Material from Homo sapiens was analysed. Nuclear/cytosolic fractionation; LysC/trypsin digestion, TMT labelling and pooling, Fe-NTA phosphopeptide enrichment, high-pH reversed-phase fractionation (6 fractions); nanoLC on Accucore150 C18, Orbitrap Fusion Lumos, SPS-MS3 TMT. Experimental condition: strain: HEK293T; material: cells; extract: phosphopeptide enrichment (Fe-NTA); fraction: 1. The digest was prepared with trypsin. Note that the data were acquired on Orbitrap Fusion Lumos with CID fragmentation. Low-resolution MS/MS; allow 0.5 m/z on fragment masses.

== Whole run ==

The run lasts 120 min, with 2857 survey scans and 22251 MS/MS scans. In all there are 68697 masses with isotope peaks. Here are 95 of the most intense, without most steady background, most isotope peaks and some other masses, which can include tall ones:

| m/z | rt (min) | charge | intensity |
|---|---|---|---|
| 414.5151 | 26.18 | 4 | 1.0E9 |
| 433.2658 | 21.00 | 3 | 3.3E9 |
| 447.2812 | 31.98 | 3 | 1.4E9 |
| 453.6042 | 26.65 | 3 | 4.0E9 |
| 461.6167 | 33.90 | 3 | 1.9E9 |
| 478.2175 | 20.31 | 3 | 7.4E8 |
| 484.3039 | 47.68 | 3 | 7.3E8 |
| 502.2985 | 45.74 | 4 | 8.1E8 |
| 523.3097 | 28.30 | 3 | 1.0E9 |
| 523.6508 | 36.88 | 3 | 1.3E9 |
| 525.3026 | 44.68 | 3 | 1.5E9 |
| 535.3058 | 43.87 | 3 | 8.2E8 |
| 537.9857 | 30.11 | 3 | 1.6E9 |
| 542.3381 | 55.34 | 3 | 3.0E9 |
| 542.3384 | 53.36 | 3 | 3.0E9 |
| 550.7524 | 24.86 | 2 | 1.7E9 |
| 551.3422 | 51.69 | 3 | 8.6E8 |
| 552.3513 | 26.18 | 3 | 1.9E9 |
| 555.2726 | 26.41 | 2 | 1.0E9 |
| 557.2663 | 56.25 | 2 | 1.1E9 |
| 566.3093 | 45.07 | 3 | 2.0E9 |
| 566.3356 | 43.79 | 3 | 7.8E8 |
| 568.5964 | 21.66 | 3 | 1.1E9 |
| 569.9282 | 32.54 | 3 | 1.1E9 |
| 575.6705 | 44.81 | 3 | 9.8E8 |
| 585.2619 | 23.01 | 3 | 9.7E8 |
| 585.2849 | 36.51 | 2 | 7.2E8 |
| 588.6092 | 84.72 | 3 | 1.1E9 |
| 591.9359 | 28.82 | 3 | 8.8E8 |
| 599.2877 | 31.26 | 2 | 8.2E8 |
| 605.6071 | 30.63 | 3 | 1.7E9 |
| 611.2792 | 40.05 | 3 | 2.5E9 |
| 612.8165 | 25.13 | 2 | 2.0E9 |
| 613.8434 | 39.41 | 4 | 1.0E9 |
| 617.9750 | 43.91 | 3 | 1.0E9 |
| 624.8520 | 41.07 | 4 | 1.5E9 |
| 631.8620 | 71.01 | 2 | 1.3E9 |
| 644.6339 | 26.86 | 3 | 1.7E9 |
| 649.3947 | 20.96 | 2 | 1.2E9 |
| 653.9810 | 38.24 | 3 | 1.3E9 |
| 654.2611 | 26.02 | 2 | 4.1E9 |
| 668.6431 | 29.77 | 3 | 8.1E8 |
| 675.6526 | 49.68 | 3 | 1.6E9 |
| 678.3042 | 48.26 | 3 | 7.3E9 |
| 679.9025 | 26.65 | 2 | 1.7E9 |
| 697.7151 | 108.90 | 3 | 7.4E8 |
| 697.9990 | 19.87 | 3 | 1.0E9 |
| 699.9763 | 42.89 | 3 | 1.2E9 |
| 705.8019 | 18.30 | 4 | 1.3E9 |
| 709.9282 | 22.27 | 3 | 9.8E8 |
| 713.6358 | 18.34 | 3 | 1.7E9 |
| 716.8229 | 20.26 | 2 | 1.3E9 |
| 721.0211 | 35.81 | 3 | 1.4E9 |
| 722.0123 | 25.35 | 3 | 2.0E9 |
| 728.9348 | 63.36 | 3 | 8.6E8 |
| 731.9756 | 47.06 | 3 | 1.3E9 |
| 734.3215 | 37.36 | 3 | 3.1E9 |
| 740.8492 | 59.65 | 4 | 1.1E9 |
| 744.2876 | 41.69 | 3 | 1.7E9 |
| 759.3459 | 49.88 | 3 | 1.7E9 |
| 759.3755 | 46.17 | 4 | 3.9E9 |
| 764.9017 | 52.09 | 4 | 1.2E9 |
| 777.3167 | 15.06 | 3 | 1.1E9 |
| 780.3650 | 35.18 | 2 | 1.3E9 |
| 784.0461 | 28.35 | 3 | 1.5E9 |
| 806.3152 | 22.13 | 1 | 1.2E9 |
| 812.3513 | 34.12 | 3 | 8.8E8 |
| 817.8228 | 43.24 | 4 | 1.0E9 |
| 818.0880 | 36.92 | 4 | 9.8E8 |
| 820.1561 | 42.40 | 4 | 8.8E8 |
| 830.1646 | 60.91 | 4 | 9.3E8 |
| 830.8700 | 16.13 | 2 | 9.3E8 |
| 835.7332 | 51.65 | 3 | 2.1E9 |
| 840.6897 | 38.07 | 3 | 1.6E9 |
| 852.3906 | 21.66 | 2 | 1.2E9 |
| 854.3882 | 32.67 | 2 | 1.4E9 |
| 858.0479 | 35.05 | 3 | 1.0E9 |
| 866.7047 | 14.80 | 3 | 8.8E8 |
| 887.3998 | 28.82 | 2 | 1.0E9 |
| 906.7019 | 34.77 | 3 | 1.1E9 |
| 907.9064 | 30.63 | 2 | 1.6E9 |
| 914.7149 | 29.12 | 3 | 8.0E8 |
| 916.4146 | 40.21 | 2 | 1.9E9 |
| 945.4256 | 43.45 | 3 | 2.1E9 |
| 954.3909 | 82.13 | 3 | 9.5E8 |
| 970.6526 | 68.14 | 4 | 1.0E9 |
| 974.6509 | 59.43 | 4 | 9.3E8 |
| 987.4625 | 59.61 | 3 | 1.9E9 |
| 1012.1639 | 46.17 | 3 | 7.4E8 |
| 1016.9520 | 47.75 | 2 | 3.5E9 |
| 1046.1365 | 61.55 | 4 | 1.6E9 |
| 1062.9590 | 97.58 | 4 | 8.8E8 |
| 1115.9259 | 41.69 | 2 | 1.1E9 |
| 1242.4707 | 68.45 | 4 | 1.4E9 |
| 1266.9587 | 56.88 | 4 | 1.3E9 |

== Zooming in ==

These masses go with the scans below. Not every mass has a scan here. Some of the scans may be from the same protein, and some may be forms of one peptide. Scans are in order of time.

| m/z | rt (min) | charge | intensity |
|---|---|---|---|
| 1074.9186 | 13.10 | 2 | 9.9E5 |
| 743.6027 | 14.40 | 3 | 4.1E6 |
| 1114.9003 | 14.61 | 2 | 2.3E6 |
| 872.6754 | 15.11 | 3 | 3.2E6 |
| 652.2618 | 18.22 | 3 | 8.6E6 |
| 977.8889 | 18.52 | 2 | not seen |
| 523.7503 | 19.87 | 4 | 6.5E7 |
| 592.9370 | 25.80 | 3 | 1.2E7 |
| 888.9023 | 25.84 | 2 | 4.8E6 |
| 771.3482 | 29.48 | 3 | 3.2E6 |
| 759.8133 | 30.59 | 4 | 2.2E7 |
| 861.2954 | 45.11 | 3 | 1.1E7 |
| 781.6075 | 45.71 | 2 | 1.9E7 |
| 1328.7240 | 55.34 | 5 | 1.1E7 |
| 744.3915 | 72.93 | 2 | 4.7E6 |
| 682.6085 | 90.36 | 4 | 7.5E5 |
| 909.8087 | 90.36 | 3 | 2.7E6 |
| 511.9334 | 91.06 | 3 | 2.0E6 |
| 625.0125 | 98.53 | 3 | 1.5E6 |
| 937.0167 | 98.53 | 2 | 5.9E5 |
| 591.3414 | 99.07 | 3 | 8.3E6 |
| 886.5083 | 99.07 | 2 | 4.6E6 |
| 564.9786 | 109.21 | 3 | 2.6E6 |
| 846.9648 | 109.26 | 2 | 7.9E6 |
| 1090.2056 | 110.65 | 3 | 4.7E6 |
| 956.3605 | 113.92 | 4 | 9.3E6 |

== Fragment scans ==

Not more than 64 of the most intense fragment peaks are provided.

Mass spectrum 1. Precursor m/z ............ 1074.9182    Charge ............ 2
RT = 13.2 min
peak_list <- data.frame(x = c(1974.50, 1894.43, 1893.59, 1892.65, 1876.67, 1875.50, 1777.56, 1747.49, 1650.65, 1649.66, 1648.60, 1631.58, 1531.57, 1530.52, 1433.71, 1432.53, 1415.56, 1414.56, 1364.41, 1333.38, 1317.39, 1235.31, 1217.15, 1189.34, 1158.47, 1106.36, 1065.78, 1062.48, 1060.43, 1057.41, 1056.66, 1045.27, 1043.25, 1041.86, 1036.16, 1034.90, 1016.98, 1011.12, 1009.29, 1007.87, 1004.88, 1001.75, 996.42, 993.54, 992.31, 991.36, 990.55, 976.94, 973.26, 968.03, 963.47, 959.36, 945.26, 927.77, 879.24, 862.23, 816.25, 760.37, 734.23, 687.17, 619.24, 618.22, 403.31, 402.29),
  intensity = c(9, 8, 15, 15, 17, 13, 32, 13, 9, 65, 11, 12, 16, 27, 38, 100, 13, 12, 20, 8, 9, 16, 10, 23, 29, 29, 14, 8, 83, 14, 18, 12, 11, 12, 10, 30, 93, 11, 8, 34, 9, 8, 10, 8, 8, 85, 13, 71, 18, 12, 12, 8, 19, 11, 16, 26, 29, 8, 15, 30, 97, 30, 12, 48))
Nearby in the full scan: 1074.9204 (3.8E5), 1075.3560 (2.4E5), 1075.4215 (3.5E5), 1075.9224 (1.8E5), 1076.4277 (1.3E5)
Peak identities:
| m/z | ion |
|---|---|
| 1432.53 | b11-H3PO4+ |
| 619.24 | y5+ |
| 991.36 | y8+ |
| 1060.43 | b8-H3PO4+ |
| 1649.66 | y14-H3PO4+ |
| 402.29 | b2+ |
| 1433.71 | b11-H3PO4+ 13C |
| 1777.56 | b14-H3PO4+ |
| 618.22 | b4+ |
| 687.17 | b5-H3PO4+ |
| 816.25 | b6-H3PO4+ |
| 1106.36 | y9+ |
| 1158.47 | b8+ |
| 1530.52 | b11+ |
| 862.23 | y7+ |
| 1189.34 | b9-H3PO4+ |
| 1364.41 | y11+ |
| 945.26 | b7-H3PO4+ |
| 973.26 | y8-H2O+ |
| 1876.67 | b15-H3PO4+ |
| 1235.31 | y10+ |
| 734.23 | y6+ |
| 1065.78 | precursor-H2O++ |
| 1875.50 | b14+ |
| 1747.49 | y14+ |
| 1415.56 | b10+ |
| 1648.60 | b13-H3PO4+ |
| 1043.25 | b7+ |
| 1317.39 | b10-H3PO4+ |
| 1650.65 | y14-H3PO4+ 13C |
| 992.31 | y8+ 13C |
Best candidate: (tmt)-GDSES(ph)EEDEQDSEEVR, probability 99%

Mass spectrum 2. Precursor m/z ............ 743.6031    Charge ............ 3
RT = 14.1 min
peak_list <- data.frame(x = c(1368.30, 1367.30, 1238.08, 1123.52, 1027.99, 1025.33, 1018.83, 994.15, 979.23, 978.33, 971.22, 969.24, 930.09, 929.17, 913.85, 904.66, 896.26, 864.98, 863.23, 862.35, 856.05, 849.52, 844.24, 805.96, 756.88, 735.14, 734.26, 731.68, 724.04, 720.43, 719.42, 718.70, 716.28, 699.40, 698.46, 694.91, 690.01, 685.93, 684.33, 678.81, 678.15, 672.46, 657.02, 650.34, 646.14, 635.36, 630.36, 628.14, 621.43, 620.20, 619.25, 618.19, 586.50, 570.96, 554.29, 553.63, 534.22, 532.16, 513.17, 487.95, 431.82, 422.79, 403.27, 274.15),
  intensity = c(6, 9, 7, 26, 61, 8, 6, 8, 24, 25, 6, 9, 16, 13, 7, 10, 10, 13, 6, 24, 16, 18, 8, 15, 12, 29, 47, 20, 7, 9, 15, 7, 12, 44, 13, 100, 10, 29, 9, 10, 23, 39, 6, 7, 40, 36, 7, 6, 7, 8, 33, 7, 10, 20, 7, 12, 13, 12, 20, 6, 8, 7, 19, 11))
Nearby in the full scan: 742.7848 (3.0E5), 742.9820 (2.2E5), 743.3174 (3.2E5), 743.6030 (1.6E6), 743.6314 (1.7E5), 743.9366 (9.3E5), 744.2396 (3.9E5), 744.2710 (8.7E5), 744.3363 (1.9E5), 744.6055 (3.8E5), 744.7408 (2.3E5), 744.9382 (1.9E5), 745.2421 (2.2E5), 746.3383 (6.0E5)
Against scan 1, this peptide measures about 79.97 Da heavier. Recurring here: that scan's y5+, y6+ and y7+.
Peak identities:
| m/z | ion |
|---|---|
| 1027.99 | b15++ |
| 734.26 | y6+ |
| 699.40 | b10-H3PO4++ |
| 635.36 | b9-H3PO4++ |
| 619.25 | y5+ |
| 735.14 | y6+ 13C |
| 978.33 | b14++ |
| 862.35 | y7+ |
| 570.96 | b8-H3PO4++ |
| 403.27 | y3+ |
| 849.52 | b12++ |
| 805.96 | b11++ |
| 929.17 | b14-H3PO4++ |
| 864.98 | b13-H3PO4++ |
| 553.63 | y9++ |
| 532.16 | y4+ |
| 716.28 | y6-H2O+ |
| 756.88 | b11-H3PO4++ |
| 274.15 | y2+ |
| 896.26 | b6-H3PO4+ |
| 969.24 | b14-H2O++ |
| 1367.30 | b9+ |
| 684.33 | b9++ |
| 994.15 | b6+ |
| 620.20 | y5+ 13C |
| 1025.33 | b7-H3PO4+ |
| 431.82 | y7++ |
| 913.85 | b13++ |
| 618.19 | y10++ |
| 1018.83 | b15-H2O++ |
| 863.23 | y7+ 13C |
| 1368.30 | b9+ 13C |
Best candidate: (tmt)-GDS(ph)ES(ph)EEDEQDSEEVR, probability 99%

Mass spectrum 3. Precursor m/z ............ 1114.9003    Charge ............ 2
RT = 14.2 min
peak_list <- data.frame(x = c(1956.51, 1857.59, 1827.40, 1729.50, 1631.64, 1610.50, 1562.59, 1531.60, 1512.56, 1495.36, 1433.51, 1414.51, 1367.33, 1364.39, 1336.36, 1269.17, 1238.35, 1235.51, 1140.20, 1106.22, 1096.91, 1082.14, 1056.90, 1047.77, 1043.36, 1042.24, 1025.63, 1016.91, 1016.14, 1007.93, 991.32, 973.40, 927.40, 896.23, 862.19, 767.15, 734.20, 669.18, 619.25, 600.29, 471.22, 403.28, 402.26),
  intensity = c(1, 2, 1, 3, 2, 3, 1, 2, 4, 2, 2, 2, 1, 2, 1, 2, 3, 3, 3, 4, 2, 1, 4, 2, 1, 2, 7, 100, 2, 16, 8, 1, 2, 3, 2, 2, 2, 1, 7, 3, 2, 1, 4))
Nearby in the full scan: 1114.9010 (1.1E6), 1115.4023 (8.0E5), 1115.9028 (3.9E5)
The same neutral mass as scan 2, in a different charge state and at about the same time. The peaks in common include scan 2's b9+, y5+, y6+ and y7+.
Peak identities:
| m/z | ion |
|---|---|
| 991.32 | y8+ |
| 619.25 | y5+ |
| 1512.56 | b11-H3PO4+ |
| 402.26 | b2+ |
| 1235.51 | y10+ |
| 600.29 | b4-H3PO4+ |
| 1610.50 | b11+ |
| 1729.50 | y14-H3PO4+ |
| 1238.35 | b8+ |
| 896.23 | b6-H3PO4+ |
| 1140.20 | b8-H3PO4+ |
| 1364.39 | y11+ |
| 862.19 | y7+ |
| 1433.51 | y12-H3PO4+ |
| 734.20 | y6+ |
| 1857.59 | b14-H3PO4+ |
| 471.22 | b3-H3PO4+ |
| 1495.36 | b10+ |
| 767.15 | b5-H3PO4+ |
| 1956.51 | b15-H3PO4+ |
| 1367.33 | b9+ |
| 1562.59 | y13-H3PO4+ |
Best candidate: (tmt)-GDS(ph)ES(ph)EEDEQDSEEVR, probability 99%

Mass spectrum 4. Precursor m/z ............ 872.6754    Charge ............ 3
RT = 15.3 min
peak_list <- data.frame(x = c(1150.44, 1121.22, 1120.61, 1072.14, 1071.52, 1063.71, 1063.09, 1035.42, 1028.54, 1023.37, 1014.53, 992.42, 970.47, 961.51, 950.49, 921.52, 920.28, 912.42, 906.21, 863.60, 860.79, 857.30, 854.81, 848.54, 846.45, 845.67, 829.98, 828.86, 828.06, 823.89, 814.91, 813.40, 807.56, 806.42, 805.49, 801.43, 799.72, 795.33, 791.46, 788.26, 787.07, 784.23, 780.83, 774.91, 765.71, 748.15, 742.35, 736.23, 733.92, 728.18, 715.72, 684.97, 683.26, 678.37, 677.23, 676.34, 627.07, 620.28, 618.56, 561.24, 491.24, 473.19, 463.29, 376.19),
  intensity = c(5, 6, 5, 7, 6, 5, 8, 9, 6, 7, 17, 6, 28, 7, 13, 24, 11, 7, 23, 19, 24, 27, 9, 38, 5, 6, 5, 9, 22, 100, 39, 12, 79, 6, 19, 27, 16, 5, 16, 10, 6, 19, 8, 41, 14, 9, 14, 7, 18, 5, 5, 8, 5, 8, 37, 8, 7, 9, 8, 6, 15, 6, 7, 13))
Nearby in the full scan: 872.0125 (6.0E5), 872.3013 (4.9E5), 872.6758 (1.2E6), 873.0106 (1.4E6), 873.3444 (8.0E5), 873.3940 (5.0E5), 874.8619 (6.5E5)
Peak identities:
| m/z | ion |
|---|---|
| 848.54 | b12++ |
| 677.23 | y4+ |
| 970.47 | b14++ |
| 857.30 | b13-H3PO4++ |
| 921.52 | b14-H3PO4++ |
| 906.21 | b13++ |
| 805.49 | y5+ |
| 733.92 | b10++ |
| 1014.53 | b16-H3PO4++ |
| 799.72 | b12-H3PO4++ |
| 791.46 | b11++ |
| 491.24 | y2+ |
| 742.35 | b11-H3PO4++ |
| 376.19 | y1+ |
| 920.28 | y6+ |
| 788.26 | y5-NH3+ |
| 620.28 | y3+ |
| 1035.42 | y7+ |
| 748.15 | y11++ |
| 678.37 | y4+ 13C |
| 684.97 | b10-H3PO4++ |
| 676.34 | b9++ |
| 1023.37 | b7-H3PO4+ |
| 627.07 | b9-H3PO4++ |
| 1072.14 | b17-H3PO4++ |
| 992.42 | b6+ |
| 473.19 | y2-H2O+ |
| 806.42 | y5+ 13C |
| 561.24 | b7++ |
| 1150.44 | y8+ |
Best candidate: (tmt)-S(ph)AHEEEEDDDDDDQGEDK(tmt), probability 99%

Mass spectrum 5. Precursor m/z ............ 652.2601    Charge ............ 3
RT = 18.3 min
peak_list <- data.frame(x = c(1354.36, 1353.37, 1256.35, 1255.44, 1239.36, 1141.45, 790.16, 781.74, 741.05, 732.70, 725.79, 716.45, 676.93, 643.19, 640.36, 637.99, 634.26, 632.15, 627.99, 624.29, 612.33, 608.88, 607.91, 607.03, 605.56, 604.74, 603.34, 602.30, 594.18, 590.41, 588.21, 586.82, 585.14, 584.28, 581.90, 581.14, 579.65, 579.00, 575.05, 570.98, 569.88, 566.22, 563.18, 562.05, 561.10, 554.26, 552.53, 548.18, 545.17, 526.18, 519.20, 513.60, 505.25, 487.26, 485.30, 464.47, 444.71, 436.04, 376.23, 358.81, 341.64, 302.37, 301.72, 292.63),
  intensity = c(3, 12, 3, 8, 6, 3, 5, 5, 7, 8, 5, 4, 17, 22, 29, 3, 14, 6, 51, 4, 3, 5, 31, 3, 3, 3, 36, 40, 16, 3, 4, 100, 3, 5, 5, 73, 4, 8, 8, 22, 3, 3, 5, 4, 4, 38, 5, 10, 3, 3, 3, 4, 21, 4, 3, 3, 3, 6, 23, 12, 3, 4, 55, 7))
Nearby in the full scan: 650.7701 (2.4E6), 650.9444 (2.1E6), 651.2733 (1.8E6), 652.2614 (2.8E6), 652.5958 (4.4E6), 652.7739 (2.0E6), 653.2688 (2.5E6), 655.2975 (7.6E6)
Peak identities:
| m/z | ion |
|---|---|
| 301.72 | y3++ |
| 627.99 | b10-H3PO4++ |
| 602.30 | y3+ |
| 376.23 | y1+ |
| 570.98 | b9-H3PO4++ |
| 505.25 | y2+ |
| 676.93 | b11-H3PO4++ |
| 358.81 | y4++ |
| 1353.37 | b10+ |
| 1255.44 | b10-H3PO4+ |
| 1239.36 | b9+ |
| 790.16 | b12++ |
| 725.79 | b11++ |
| 584.28 | y3-H2O+ |
| 716.45 | y4+ |
| 513.60 | b8-H3PO4++ |
| 487.26 | y2-H2O+ |
| 1354.36 | b10+ 13C |
| 1256.35 | b10-H3PO4+ 13C |
| 444.71 | y6++ |
| 485.30 | b7-H3PO4++ |
| 1141.45 | b9-H3PO4+ |
Best candidate: (tmt)-GS(ph)DS(ph)DSEGDNPEK(tmt), probability 35%; else (tmt)-GS(ph)DSDS(ph)EGDNPEK(tmt), probability 35%; else (tmt)-GSDS(ph)DS(ph)EGDNPEK(tmt), probability 25%

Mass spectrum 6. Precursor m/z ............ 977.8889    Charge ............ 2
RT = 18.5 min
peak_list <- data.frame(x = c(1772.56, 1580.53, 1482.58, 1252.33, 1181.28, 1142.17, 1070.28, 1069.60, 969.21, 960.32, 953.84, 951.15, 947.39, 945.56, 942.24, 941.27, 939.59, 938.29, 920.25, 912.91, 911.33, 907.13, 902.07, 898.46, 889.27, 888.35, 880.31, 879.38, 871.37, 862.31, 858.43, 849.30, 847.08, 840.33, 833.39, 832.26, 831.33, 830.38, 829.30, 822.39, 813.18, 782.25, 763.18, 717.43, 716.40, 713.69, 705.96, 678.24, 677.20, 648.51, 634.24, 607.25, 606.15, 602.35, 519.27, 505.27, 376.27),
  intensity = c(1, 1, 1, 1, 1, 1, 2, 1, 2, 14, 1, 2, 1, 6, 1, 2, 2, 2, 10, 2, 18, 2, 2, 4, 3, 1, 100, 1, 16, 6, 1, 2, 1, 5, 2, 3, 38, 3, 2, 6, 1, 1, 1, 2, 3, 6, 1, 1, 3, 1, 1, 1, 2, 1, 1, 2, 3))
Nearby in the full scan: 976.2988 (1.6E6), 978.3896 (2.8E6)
Peak identities:
| m/z | ion |
|---|---|
| 831.33 | y5+ |
| 871.37 | y6-NH3+ |
| 920.25 | b6-H2O+ |
| 840.33 | b6-H3PO4+ |
| 716.40 | y4+ |
| 832.26 | y5+ 13C |
| 376.27 | y1+ |
Best candidate: (tmt)-GS(ph)DS(ph)DSEGDNPEK(tmt), probability 70%; else (tmt)-GSDS(ph)DS(ph)EGDNPEK(tmt), probability 20%; else (tmt)-GS(ph)DSDS(ph)EGDNPEK(tmt), probability 10%

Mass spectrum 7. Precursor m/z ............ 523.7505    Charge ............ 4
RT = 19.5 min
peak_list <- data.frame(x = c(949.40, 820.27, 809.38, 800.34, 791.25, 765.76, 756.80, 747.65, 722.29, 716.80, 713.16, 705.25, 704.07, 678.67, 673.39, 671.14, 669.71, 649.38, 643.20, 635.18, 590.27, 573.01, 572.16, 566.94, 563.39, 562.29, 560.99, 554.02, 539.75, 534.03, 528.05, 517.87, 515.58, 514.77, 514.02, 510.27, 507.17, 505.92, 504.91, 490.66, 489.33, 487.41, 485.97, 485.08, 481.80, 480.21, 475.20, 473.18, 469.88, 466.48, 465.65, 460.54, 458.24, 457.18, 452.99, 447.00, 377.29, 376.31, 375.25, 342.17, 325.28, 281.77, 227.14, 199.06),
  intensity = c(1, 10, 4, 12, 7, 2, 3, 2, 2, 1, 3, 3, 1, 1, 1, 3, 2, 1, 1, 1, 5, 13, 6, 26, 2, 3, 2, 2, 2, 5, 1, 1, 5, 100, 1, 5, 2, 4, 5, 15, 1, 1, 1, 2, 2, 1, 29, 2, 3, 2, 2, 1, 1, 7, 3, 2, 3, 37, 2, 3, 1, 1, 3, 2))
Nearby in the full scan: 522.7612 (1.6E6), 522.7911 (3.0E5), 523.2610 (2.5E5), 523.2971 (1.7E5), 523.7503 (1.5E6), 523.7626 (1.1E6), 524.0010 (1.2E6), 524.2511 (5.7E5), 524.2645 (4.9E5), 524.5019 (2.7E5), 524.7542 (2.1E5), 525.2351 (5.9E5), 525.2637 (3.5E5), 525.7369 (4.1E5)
Peak identities: nothing assigned
Best candidate: unassigned

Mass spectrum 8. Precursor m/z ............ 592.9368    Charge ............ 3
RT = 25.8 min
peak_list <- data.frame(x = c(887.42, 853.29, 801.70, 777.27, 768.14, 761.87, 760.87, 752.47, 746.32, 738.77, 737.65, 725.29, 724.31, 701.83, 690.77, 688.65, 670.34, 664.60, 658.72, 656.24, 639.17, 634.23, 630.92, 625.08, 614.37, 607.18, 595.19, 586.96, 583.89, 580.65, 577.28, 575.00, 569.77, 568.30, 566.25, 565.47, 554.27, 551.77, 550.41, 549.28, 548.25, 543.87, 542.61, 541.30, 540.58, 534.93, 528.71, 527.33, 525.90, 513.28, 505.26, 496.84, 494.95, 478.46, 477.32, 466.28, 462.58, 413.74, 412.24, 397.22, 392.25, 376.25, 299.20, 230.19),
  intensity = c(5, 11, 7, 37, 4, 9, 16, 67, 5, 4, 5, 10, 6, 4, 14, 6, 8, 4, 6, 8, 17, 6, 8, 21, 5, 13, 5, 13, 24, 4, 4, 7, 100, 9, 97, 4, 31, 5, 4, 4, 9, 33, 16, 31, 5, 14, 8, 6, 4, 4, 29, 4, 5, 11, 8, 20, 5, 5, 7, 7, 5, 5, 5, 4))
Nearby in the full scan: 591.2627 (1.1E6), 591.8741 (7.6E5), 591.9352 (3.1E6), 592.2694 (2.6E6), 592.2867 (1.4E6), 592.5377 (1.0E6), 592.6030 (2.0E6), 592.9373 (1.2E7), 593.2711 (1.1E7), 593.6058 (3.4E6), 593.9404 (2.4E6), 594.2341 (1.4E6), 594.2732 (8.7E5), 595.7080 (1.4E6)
Peak identities:
| m/z | ion |
|---|---|
| 569.77 | y8++ |
| 541.30 | b3-H3PO4+ |
| 505.26 | y7++ |
| 466.28 | y3+ |
| 639.17 | b3+ |
| 542.61 | b7-H3PO4++ |
| 690.77 | y10++ |
| 586.96 | precursor-H2O+++ |
| 607.18 | b8-H3PO4++ |
| 853.29 | y6+ |
| 478.46 | b6-H3PO4++ |
| 656.24 | b8++ |
| 670.34 | b4-H3PO4+ |
| 412.24 | b2-H3PO4+ |
| 397.22 | b1+ |
| 724.31 | y5+ |
| 634.23 | y9++ |
| 527.33 | b6++ |
| 595.19 | y4+ |
| 413.74 | b5-H3PO4++ |
| 577.28 | y4-H2O+ |
| 768.14 | b4+ |
Best candidate: (tmt)-S(ph)IEEREEEYQR, probability 99%

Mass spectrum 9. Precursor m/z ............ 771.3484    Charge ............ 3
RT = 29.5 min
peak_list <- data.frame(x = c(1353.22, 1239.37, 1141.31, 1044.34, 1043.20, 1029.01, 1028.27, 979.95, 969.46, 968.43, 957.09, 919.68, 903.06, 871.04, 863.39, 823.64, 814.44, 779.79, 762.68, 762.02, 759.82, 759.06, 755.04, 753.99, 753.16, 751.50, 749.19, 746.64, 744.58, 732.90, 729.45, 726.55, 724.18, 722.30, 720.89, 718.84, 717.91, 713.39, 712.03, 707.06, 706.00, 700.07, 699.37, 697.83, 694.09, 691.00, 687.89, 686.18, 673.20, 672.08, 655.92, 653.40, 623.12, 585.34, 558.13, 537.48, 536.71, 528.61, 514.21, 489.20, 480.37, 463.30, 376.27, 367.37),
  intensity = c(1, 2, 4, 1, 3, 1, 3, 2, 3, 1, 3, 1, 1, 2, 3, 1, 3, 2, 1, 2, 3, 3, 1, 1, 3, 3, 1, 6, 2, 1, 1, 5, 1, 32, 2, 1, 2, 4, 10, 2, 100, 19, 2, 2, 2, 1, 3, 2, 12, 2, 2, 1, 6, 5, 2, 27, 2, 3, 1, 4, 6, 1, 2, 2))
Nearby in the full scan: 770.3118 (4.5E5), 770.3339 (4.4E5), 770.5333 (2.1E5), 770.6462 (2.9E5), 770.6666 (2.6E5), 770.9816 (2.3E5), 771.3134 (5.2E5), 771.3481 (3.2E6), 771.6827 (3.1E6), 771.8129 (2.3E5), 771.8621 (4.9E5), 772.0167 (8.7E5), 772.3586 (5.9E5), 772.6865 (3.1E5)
Peak identities:
| m/z | ion |
|---|---|
| 722.30 | y9-H3PO4++ |
| 537.48 | y5++ |
| 673.20 | b5-H3PO4+ |
| 480.37 | y4++ |
| 489.20 | b3+ |
| 1141.31 | b9-H3PO4+ |
| 863.39 | y11-H3PO4++ |
| 687.89 | y8++ |
| 376.27 | y1+ |
| 367.37 | y2++ |
| 1239.37 | b9+ |
Best candidate: (tmt)-GSDS(ph)DS(ph)EGDNPEK(tmt)K(tmt), probability 80%; else (tmt)-GS(ph)DSDS(ph)EGDNPEK(tmt)K(tmt), probability 15%

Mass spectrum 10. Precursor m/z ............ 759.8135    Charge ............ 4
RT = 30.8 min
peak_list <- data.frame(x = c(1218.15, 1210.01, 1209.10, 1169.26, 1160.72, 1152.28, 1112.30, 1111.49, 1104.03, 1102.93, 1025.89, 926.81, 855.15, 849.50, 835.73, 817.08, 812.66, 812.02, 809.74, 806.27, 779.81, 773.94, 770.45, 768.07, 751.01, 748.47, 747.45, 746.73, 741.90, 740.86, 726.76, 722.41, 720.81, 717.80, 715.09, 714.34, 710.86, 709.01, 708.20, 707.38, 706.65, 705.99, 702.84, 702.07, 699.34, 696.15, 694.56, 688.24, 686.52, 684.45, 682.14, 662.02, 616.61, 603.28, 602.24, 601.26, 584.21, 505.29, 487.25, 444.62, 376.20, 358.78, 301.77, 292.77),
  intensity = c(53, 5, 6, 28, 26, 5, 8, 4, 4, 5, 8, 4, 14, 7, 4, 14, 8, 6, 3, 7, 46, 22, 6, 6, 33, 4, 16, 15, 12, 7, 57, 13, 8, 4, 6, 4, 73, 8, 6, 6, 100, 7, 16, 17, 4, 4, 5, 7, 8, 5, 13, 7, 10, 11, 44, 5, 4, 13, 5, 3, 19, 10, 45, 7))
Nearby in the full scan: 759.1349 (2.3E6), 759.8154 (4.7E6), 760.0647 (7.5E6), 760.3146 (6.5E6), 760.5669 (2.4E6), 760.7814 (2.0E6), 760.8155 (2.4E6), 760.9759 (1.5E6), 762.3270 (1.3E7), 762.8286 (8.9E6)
Peak identities:
| m/z | ion |
|---|---|
| 1218.15 | b17++ or y17++ |
| 301.77 | y3++ |
| 602.24 | y3+ |
| 751.01 | y16-H3PO4+++ |
| 1169.26 | b17-H3PO4++ or y17-H3PO4++ |
| 1160.72 | b16++ |
| 376.20 | y1+ |
| 817.08 | b5+ |
| 505.29 | y2+ |
| 603.28 | y3+ 13C |
| 358.78 | y4++ |
| 616.61 | b7++ |
| 812.66 | y17+++ |
| 1025.89 | b14-H3PO4++ |
| 688.24 | b4+ |
| 487.25 | y2-H2O+ |
| 699.34 | y4-NH3+ |
| 926.81 | b12++ |
| 444.62 | y6++ |
Best candidate: (tmt)-ENQSEGK(tmt)GS(ph)DS(ph)DS(ph)EGDNPEK(tmt), probability 65%; else (tmt)-ENQS(ph)EGK(tmt)GS(ph)DSDS(ph)EGDNPEK(tmt), probability 10%; else (tmt)-ENQS(ph)EGK(tmt)GSDS(ph)DS(ph)EGDNPEK(tmt), probability 10%; else (tmt)-ENQS(ph)EGK(tmt)GS(ph)DS(ph)DSEGDNPEK(tmt), probability 5%

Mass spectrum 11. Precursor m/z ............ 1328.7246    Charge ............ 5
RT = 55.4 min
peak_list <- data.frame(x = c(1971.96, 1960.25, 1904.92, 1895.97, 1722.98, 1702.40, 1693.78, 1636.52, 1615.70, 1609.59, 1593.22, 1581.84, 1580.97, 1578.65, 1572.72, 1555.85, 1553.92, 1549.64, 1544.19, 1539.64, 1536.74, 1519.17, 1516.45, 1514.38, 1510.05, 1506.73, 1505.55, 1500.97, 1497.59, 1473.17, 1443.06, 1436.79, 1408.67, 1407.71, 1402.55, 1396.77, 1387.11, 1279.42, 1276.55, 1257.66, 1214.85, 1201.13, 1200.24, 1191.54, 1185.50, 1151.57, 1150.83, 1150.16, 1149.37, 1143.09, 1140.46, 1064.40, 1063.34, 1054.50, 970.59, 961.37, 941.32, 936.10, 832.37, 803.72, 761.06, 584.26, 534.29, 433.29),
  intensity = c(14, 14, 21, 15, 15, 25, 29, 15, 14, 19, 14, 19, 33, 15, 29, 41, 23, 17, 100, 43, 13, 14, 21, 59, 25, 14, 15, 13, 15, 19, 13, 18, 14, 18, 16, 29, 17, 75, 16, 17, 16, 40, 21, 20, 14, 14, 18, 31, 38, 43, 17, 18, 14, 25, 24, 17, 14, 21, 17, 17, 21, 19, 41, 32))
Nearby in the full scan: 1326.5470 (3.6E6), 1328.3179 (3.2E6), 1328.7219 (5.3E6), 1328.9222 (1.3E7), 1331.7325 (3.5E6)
Peak identities: nothing assigned
Best candidate: unknown

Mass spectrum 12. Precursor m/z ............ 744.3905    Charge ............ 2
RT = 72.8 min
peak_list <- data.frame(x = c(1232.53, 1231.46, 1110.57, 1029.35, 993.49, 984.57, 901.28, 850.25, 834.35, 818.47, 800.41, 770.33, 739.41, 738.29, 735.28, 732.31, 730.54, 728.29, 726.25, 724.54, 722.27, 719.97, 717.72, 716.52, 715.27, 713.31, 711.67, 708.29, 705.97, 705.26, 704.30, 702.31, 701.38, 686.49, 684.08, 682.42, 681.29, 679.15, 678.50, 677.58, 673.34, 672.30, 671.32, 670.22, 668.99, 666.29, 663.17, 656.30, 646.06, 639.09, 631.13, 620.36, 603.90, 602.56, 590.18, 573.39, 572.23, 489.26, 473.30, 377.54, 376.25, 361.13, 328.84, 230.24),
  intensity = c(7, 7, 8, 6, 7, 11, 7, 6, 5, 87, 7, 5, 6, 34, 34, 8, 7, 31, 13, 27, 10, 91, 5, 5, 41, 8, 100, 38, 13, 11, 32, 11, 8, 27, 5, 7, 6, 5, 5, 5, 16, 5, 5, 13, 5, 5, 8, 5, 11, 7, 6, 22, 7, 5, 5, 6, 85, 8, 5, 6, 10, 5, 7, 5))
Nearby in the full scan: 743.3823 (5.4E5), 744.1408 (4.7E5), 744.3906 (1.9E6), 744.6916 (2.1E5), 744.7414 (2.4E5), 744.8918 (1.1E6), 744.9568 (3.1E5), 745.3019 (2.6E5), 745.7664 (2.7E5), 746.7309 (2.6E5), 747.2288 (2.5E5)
Peak identities:
| m/z | ion |
|---|---|
| 818.47 | y5+ |
| 572.23 | b4-H3PO4+ |
| 735.28 | precursor-H2O++ |
| 620.36 | y3+ |
| 670.22 | b4+ |
| 376.25 | y1+ |
| 489.26 | b3+ |
| 1110.57 | y8-NH3+ |
| 800.41 | y5-H2O+ |
| 573.39 | b4-H3PO4+ 13C |
| 770.33 | b6-H3PO4+ |
| 671.32 | b4+ 13C |
Best candidate: (tmt)-MGAT(ph)PTPFK(tmt), probability 98%

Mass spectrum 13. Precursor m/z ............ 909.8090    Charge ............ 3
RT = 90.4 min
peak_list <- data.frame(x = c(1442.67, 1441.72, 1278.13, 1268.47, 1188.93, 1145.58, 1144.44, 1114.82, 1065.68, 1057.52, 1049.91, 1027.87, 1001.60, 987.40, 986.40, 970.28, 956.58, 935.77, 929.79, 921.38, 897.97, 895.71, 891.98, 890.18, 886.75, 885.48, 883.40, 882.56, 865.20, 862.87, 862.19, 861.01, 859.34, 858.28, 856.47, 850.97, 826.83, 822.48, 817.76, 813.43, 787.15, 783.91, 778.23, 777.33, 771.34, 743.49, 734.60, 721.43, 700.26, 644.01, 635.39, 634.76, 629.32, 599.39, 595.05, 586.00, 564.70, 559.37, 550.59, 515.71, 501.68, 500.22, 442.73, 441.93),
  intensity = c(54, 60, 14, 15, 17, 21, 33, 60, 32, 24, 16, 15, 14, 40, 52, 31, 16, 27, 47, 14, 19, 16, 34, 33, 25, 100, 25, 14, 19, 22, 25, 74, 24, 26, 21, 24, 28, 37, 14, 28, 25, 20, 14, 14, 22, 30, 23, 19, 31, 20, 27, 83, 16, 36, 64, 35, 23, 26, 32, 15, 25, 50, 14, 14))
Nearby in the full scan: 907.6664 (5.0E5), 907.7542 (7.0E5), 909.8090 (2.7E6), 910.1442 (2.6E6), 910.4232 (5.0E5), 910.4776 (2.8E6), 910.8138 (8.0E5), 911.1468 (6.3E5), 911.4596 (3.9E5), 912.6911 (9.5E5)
Peak identities:
| m/z | ion |
|---|---|
| 595.05 | b7-H3PO4++ |
| 1114.82 | b18++ |
| 1441.72 | y15+ |
| 1442.67 | y15+ 13C |
| 986.40 | y10+ |
| 500.22 | y4+ |
| 987.40 | y10+ 13C |
| 822.48 | b12-H3PO4++ |
| 1144.44 | y12+ |
| 1065.68 | b18-H3PO4++ |
| 700.26 | y6+ |
| 743.49 | b10-H3PO4++ |
| 826.83 | b11-H2O++ |
| 935.77 | b14++ |
| 858.28 | y8+ |
| 559.37 | a1+ or b6-H3PO4++ |
| 787.15 | b11-H3PO4++ |
| 850.97 | b13-H3PO4++ |
| 1057.52 | y11+ |
| 564.70 | b5++ |
| 771.34 | y7+ |
| 1145.58 | y12+ 13C |
| 721.43 | y15++ |
| 629.32 | y5+ or y13++ |
| 1049.91 | b17++ |
| 515.71 | b5-H3PO4++ |
| 882.56 | b3+ |
Best candidate: (tmt)-K(tmt)QS(ph)VFSAPSLSAGASAAEPLDR, probability 95%; else (tmt)-K(tmt)QSVFS(ph)APSLSAGASAAEPLDR, probability 5%

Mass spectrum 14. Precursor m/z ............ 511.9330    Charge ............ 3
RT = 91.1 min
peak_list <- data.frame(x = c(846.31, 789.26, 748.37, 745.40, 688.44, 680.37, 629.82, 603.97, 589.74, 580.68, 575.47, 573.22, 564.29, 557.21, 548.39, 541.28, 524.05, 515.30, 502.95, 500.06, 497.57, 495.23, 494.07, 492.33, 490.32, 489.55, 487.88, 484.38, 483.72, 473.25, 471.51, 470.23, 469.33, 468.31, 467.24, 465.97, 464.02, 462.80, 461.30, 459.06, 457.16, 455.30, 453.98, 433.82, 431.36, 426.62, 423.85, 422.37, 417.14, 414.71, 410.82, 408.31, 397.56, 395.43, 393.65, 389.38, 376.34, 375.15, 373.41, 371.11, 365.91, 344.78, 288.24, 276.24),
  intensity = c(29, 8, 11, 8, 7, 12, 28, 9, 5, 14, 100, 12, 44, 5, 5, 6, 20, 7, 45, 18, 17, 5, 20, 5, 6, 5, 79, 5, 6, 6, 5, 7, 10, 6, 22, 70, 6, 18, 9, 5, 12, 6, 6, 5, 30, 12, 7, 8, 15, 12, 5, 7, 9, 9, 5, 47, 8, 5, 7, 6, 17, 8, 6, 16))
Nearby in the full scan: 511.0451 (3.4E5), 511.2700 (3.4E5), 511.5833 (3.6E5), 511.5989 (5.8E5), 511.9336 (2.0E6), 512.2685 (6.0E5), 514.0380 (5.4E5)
Peak identities:
| m/z | ion |
|---|---|
| 575.47 | y5+ |
| 389.38 | y3+ |
| 564.29 | b9-H2O++ |
| 431.36 | b7-H3PO4++ |
| 846.31 | b6+ |
| 629.82 | b10++ |
| 524.05 | b8++ |
| 276.24 | y2+ |
| 417.14 | y8++ |
| 573.22 | b9++ |
| 680.37 | b11++ |
| 748.37 | b6-H3PO4+ |
| 745.40 | y7+ |
| 789.26 | b5+ |
| 344.78 | y6++ |
| 688.44 | y6+ |
| 373.41 | y7++ |
| 490.32 | y9++ |
Best candidate: (tmt)-AS(ph)SFSGISVLTR, probability 55%; else (tmt)-ASS(ph)FSGISVLTR, probability 40%

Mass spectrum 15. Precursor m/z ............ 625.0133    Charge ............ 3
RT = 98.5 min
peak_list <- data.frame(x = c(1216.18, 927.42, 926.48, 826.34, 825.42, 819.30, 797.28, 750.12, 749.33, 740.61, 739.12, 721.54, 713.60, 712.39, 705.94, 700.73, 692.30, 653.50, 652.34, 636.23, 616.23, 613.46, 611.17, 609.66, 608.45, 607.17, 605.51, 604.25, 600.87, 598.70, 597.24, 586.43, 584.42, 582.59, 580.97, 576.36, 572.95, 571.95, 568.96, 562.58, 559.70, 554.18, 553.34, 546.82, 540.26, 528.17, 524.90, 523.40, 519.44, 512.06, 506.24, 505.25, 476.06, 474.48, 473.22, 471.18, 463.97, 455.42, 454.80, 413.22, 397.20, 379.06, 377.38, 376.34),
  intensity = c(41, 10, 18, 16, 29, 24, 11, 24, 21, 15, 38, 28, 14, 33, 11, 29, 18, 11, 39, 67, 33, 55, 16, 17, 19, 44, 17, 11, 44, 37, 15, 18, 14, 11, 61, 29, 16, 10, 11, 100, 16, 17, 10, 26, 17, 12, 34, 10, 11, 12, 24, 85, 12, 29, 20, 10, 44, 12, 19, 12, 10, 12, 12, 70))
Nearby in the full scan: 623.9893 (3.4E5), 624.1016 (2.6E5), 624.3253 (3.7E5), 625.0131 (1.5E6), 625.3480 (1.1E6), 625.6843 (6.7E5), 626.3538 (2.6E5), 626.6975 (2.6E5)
Peak identities:
| m/z | ion |
|---|---|
| 562.58 | b8-H3PO4++ |
| 505.25 | y2+ |
| 376.34 | y1+ |
| 580.97 | y7++ |
| 463.97 | b6++ |
| 652.34 | y3+ |
| 524.90 | y6++ |
| 712.39 | b4+ |
| 825.42 | b5+ |
| 474.48 | y5++ |
| 506.24 | y2+ 13C |
| 819.30 | y4+ |
| 749.33 | b10++ |
| 454.80 | b6-H2O++ |
| 926.48 | b6+ |
| 611.17 | b8++ |
| 826.34 | b5+ 13C |
| 584.42 | b3+ |
| 413.22 | b5++ |
| 377.38 | y1+ 13C |
| 653.50 | y3+ 13C |
| 927.42 | b6+ 13C |
| 471.18 | b2+ |
Best candidate: (tmt)-IQIQLTQS(ph)FEK(tmt), probability 85%; else (tmt)-IQIQLT(ph)QSFEK(tmt), probability 15%

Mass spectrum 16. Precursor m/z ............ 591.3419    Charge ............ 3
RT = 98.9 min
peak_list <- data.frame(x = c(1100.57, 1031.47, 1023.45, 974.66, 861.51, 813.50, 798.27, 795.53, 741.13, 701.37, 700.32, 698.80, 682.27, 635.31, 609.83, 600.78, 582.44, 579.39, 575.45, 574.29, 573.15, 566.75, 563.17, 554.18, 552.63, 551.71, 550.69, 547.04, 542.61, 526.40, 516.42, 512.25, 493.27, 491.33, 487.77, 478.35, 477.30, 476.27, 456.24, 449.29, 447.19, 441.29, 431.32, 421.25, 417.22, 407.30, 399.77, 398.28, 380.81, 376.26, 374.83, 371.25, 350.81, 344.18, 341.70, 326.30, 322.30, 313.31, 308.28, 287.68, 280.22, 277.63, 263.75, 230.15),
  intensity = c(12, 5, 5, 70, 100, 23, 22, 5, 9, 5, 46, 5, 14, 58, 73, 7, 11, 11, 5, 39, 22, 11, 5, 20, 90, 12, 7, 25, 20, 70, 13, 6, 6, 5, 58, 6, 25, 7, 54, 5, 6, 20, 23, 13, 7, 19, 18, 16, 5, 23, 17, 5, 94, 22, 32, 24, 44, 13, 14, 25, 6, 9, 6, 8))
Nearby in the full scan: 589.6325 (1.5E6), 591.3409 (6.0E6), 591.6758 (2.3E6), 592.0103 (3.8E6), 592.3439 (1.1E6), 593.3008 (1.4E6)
Peak identities:
| m/z | ion |
|---|---|
| 861.51 | b6+ |
| 350.81 | y5-H3PO4++ |
| 609.83 | y9++ |
| 974.66 | b7+ |
| 526.40 | a3+ |
| 487.77 | b7++ |
| 456.24 | y6++ |
| 700.32 | y5-H3PO4+ |
| 322.30 | y4-H3PO4++ |
| 574.29 | y3+ |
| 287.68 | y3++ |
| 477.30 | y2+ |
| 326.30 | b4++ |
| 431.32 | b6++ |
| 813.50 | y6-H3PO4+ |
| 376.26 | y1+ |
| 344.18 | b1+ |
| 798.27 | y5+ |
| 554.18 | b3+ |
| 441.29 | b2+ |
| 407.30 | y6-H3PO4++ |
| 399.77 | y5++ |
| 374.83 | b5++ |
| 516.42 | b8++ |
| 1100.57 | b9-H3PO4+ |
| 277.63 | b3++ |
| 550.69 | b9-H3PO4++ |
| 600.78 | y9-H2O++ |
| 512.25 | y8-H3PO4++ |
| 478.35 | y2+ 13C |
| 447.19 | y6-H2O++ |
| 701.37 | y5-H3PO4+ 13C |
| 575.45 | y3+ 13C |
| 698.80 | b11++ |
| 1031.47 | b8+ |
| 371.25 | y4++ |
Best candidate: (tmt)-NPLPPILGS(ph)PTK(tmt), probability 99%

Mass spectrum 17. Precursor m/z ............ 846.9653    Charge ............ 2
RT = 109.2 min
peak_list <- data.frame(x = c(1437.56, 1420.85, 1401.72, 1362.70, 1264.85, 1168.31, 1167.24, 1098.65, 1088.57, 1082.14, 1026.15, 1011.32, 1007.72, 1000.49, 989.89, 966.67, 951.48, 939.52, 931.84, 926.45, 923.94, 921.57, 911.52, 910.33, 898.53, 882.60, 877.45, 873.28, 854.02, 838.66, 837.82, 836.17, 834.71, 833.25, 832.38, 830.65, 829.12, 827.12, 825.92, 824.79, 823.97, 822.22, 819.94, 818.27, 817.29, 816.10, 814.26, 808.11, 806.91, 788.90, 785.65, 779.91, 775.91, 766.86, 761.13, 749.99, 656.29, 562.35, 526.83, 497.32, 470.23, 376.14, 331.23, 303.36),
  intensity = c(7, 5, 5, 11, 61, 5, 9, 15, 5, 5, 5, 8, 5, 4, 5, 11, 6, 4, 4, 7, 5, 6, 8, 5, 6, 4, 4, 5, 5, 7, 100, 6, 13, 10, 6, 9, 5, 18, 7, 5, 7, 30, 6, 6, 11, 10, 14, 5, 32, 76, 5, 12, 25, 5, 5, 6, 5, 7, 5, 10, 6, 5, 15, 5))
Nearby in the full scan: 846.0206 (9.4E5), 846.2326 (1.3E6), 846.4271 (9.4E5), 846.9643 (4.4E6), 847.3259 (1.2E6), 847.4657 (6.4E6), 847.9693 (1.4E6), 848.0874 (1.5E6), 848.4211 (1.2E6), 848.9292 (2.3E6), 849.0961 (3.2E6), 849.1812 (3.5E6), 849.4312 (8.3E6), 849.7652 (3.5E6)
Peak identities:
| m/z | ion |
|---|---|
| 837.82 | precursor-H2O++ |
| 1264.85 | y12-H3PO4+ |
| 331.23 | b1+ |
| 1098.65 | y10+ |
| 1362.70 | y12+ |
| 497.32 | b3-H3PO4+ |
| 303.36 | a1+ |
| 1420.85 | b12-H3PO4+ |
| 656.29 | y6+ |
| 939.52 | b7-H3PO4+ |
Best candidate: (tmt)-TPS(ph)SQNLLALLAR, probability 95%

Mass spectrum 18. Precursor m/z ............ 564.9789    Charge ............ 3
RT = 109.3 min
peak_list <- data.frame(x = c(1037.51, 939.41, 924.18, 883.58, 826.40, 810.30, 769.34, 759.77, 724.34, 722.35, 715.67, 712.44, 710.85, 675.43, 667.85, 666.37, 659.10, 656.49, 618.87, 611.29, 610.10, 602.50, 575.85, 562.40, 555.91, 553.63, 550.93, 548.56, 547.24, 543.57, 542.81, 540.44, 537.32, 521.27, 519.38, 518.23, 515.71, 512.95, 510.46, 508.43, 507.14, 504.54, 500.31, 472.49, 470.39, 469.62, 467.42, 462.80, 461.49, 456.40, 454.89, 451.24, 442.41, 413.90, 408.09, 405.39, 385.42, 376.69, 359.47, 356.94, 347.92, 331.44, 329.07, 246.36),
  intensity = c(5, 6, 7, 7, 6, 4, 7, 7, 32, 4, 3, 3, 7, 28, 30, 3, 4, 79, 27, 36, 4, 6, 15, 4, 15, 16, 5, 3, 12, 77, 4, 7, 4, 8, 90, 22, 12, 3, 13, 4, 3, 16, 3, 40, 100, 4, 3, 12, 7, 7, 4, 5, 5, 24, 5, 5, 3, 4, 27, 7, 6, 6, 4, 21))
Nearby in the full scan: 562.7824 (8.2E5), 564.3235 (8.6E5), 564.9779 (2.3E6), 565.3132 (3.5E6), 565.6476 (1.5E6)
Peak identities:
| m/z | ion |
|---|---|
| 470.39 | b7-H3PO4++ |
| 519.38 | b7++ |
| 656.49 | y6+ |
| 543.57 | y5+ |
| 472.49 | y4+ |
| 611.29 | b9++ |
| 724.34 | b11++ |
| 667.85 | b10++ |
| 675.43 | b11-H3PO4++ |
| 618.87 | b10-H3PO4++ |
| 359.47 | y3+ |
| 413.90 | b6-H3PO4++ |
| 246.36 | y2+ |
| 575.85 | b8++ |
| 510.46 | b7-H2O++ |
| 462.80 | b6++ |
| 883.58 | y8+ |
| 331.44 | b1+ |
| 442.41 | y8++ |
| 1037.51 | b7+ |
| 329.07 | y6++ |
| 385.42 | y7++ |
| 712.44 | b5-H3PO4+ |
Best candidate: (tmt)-TPS(ph)SQNLLALLAR, probability 40%; else (tmt)-TPSS(ph)QNLLALLAR, probability 35%; else (tmt)-T(ph)PSSQNLLALLAR, probability 25%

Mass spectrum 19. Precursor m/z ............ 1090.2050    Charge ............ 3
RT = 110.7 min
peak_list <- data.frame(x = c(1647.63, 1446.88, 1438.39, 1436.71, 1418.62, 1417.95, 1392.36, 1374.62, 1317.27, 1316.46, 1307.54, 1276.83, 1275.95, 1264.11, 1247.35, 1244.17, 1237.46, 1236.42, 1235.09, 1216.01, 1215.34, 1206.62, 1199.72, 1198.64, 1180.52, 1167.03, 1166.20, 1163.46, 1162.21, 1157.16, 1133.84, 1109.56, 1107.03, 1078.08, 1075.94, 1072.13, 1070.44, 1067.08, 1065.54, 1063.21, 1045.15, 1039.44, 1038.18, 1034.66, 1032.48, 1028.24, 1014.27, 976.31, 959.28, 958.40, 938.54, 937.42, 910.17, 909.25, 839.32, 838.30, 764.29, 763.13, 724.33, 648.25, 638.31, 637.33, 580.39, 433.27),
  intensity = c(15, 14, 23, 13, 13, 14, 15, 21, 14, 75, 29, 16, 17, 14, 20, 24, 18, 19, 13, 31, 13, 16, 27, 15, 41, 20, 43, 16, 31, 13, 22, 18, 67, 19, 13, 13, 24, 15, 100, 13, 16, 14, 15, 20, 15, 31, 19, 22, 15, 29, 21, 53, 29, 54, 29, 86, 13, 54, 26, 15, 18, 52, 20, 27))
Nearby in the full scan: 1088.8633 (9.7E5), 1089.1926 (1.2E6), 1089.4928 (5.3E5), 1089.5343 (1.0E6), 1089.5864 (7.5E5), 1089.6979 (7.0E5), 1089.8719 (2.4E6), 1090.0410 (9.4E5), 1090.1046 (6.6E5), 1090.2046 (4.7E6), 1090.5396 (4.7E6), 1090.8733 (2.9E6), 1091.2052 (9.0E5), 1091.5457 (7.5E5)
Peak identities:
| m/z | ion |
|---|---|
| 838.30 | y6+ or b6+ |
| 1316.46 | b24++ |
| 1107.03 | y20++ |
| 763.13 | b5-H2O+ |
| 909.25 | b7+ |
| 937.42 | y7+ |
| 637.33 | y4+ |
| 1166.20 | b21++ |
| 1180.52 | y21++ |
| 958.40 | b8-H3PO4+ |
| 1307.54 | y11+ |
| 910.17 | b7+ 13C |
| 433.27 | y2+ |
| 724.33 | y5+ |
| 1244.17 | y23++ |
| 938.54 | y7+ 13C |
| 580.39 | y3+ |
| 1236.42 | y10+ |
| 1109.56 | b20++ |
| 638.31 | y4+ 13C |
| 1237.46 | y10+ 13C |
| 1045.15 | b19++ |
| 1206.62 | b22-H2O++ or y22-H2O++ |
| 1032.48 | y8-H2O+ |
| 959.28 | b8-H3PO4+ 13C |
| 1417.95 | b26++ |
| 1446.88 | b27++ |
| 1215.34 | b22++ or y22++ |
| 1157.16 | b21-H2O++ |
| 764.29 | b5-H2O+ 13C |
| 1436.71 | y12+ |
Best candidate: (tmt)-S(ph)PTSVGAFPSTSAFGQEAGEIVNSGFGK(tmt) at M+1, probability 35%; else (tmt)-SPTS(ph)VGAFPSTSAFGQEAGEIVNSGFGK(tmt) at M+1, probability 25%; else (tmt)-SPT(ph)SVGAFPSTSAFGQEAGEIVNSGFGK(tmt) at M+1, probability 15%; else another sequence or form, probability 25%

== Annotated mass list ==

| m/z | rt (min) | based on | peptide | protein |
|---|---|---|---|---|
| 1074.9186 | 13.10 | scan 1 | (tmt)-GDSES(ph)EEDEQDSEEVR | C9orf78 |
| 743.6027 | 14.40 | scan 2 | (tmt)-GDS(ph)ES(ph)EEDEQDSEEVR | C9orf78 |
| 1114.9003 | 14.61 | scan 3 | (tmt)-GDS(ph)ES(ph)EEDEQDSEEVR | C9orf78 |
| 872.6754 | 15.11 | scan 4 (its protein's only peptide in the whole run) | (tmt)-S(ph)AHEEEEDDDDDDQGEDK(tmt) | FAM171A1 (rests on one peptide) |
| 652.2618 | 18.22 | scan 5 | (tmt)-GS(ph)DS(ph)DSEGDNPEK(tmt) (site uncertain) | VPS4A |
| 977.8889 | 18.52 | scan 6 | (tmt)-GS(ph)DS(ph)DSEGDNPEK(tmt) (site uncertain) | VPS4A |
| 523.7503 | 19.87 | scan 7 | unassigned | - |
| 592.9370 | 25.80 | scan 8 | (tmt)-S(ph)IEEREEEYQR | R3HDM1 (or a close relative) |
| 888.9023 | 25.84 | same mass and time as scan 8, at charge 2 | (tmt)-S(ph)IEEREEEYQR | R3HDM1 (or a close relative) |
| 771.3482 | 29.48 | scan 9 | (tmt)-GSDS(ph)DS(ph)EGDNPEK(tmt)K(tmt) (site uncertain) | VPS4A |
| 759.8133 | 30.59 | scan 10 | (tmt)-ENQSEGK(tmt)GS(ph)DS(ph)DS(ph)EGDNPEK(tmt) (site uncertain) | VPS4A |
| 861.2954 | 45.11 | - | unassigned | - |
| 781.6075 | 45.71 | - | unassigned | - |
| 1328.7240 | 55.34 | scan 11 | unassigned | - |
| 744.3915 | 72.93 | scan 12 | (tmt)-MGAT(ph)PTPFK(tmt) | TJP2 |
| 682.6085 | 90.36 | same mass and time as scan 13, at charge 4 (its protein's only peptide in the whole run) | (tmt)-K(tmt)QS(ph)VFSAPSLSAGASAAEPLDR (site uncertain) | ITPR3 (rests on one peptide) |
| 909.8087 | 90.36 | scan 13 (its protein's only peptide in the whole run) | (tmt)-K(tmt)QS(ph)VFSAPSLSAGASAAEPLDR (site uncertain) | ITPR3 (rests on one peptide) |
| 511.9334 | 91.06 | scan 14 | (tmt)-AS(ph)SFSGISVLTR (site uncertain) | R3HDM1 |
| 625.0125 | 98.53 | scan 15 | (tmt)-IQIQLTQS(ph)FEK(tmt) (site uncertain) | R3HDM1 |
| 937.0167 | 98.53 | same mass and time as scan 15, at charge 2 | (tmt)-IQIQLTQS(ph)FEK(tmt) (site uncertain) | R3HDM1 |
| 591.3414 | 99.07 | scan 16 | (tmt)-NPLPPILGS(ph)PTK(tmt) | ULK1 |
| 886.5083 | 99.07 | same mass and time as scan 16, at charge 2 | (tmt)-NPLPPILGS(ph)PTK(tmt) | ULK1 |
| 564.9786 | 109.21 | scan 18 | (tmt)-TPS(ph)SQNLLALLAR (site uncertain) | ULK1 |
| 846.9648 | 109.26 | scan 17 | (tmt)-TPS(ph)SQNLLALLAR | ULK1 |
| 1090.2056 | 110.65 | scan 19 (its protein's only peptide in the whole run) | (tmt)-S(ph)PTSVGAFPSTSAFGQEAGEIVNSGFGK(tmt) at M+1 (only a guess) | MCM3AP, if the peptide is right (rests on one peptide) |
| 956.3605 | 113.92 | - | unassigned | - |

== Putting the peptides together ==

- Scans 5, 6, 9 and 10: 3 peptides of Vacuolar protein sorting-associated protein 4A (VPS4A, Q9UN37). These scans cover residues 87-107 of its 437 residues.
- Scans 8, 14 and 15: 3 peptides of R3H domain-containing protein 1 (R3HDM1, Q15032). These scans cover residues 104-114, 282-292 and 379-390 of its 1099 residues. 1 of the peptides could also come from a close relative.
- Scans 16, 17 and 18: 2 peptides of Serine/threonine-protein kinase ULK1 (ULK1, O75385). These scans cover residues 615-626 and 636-648 of its 1050 residues.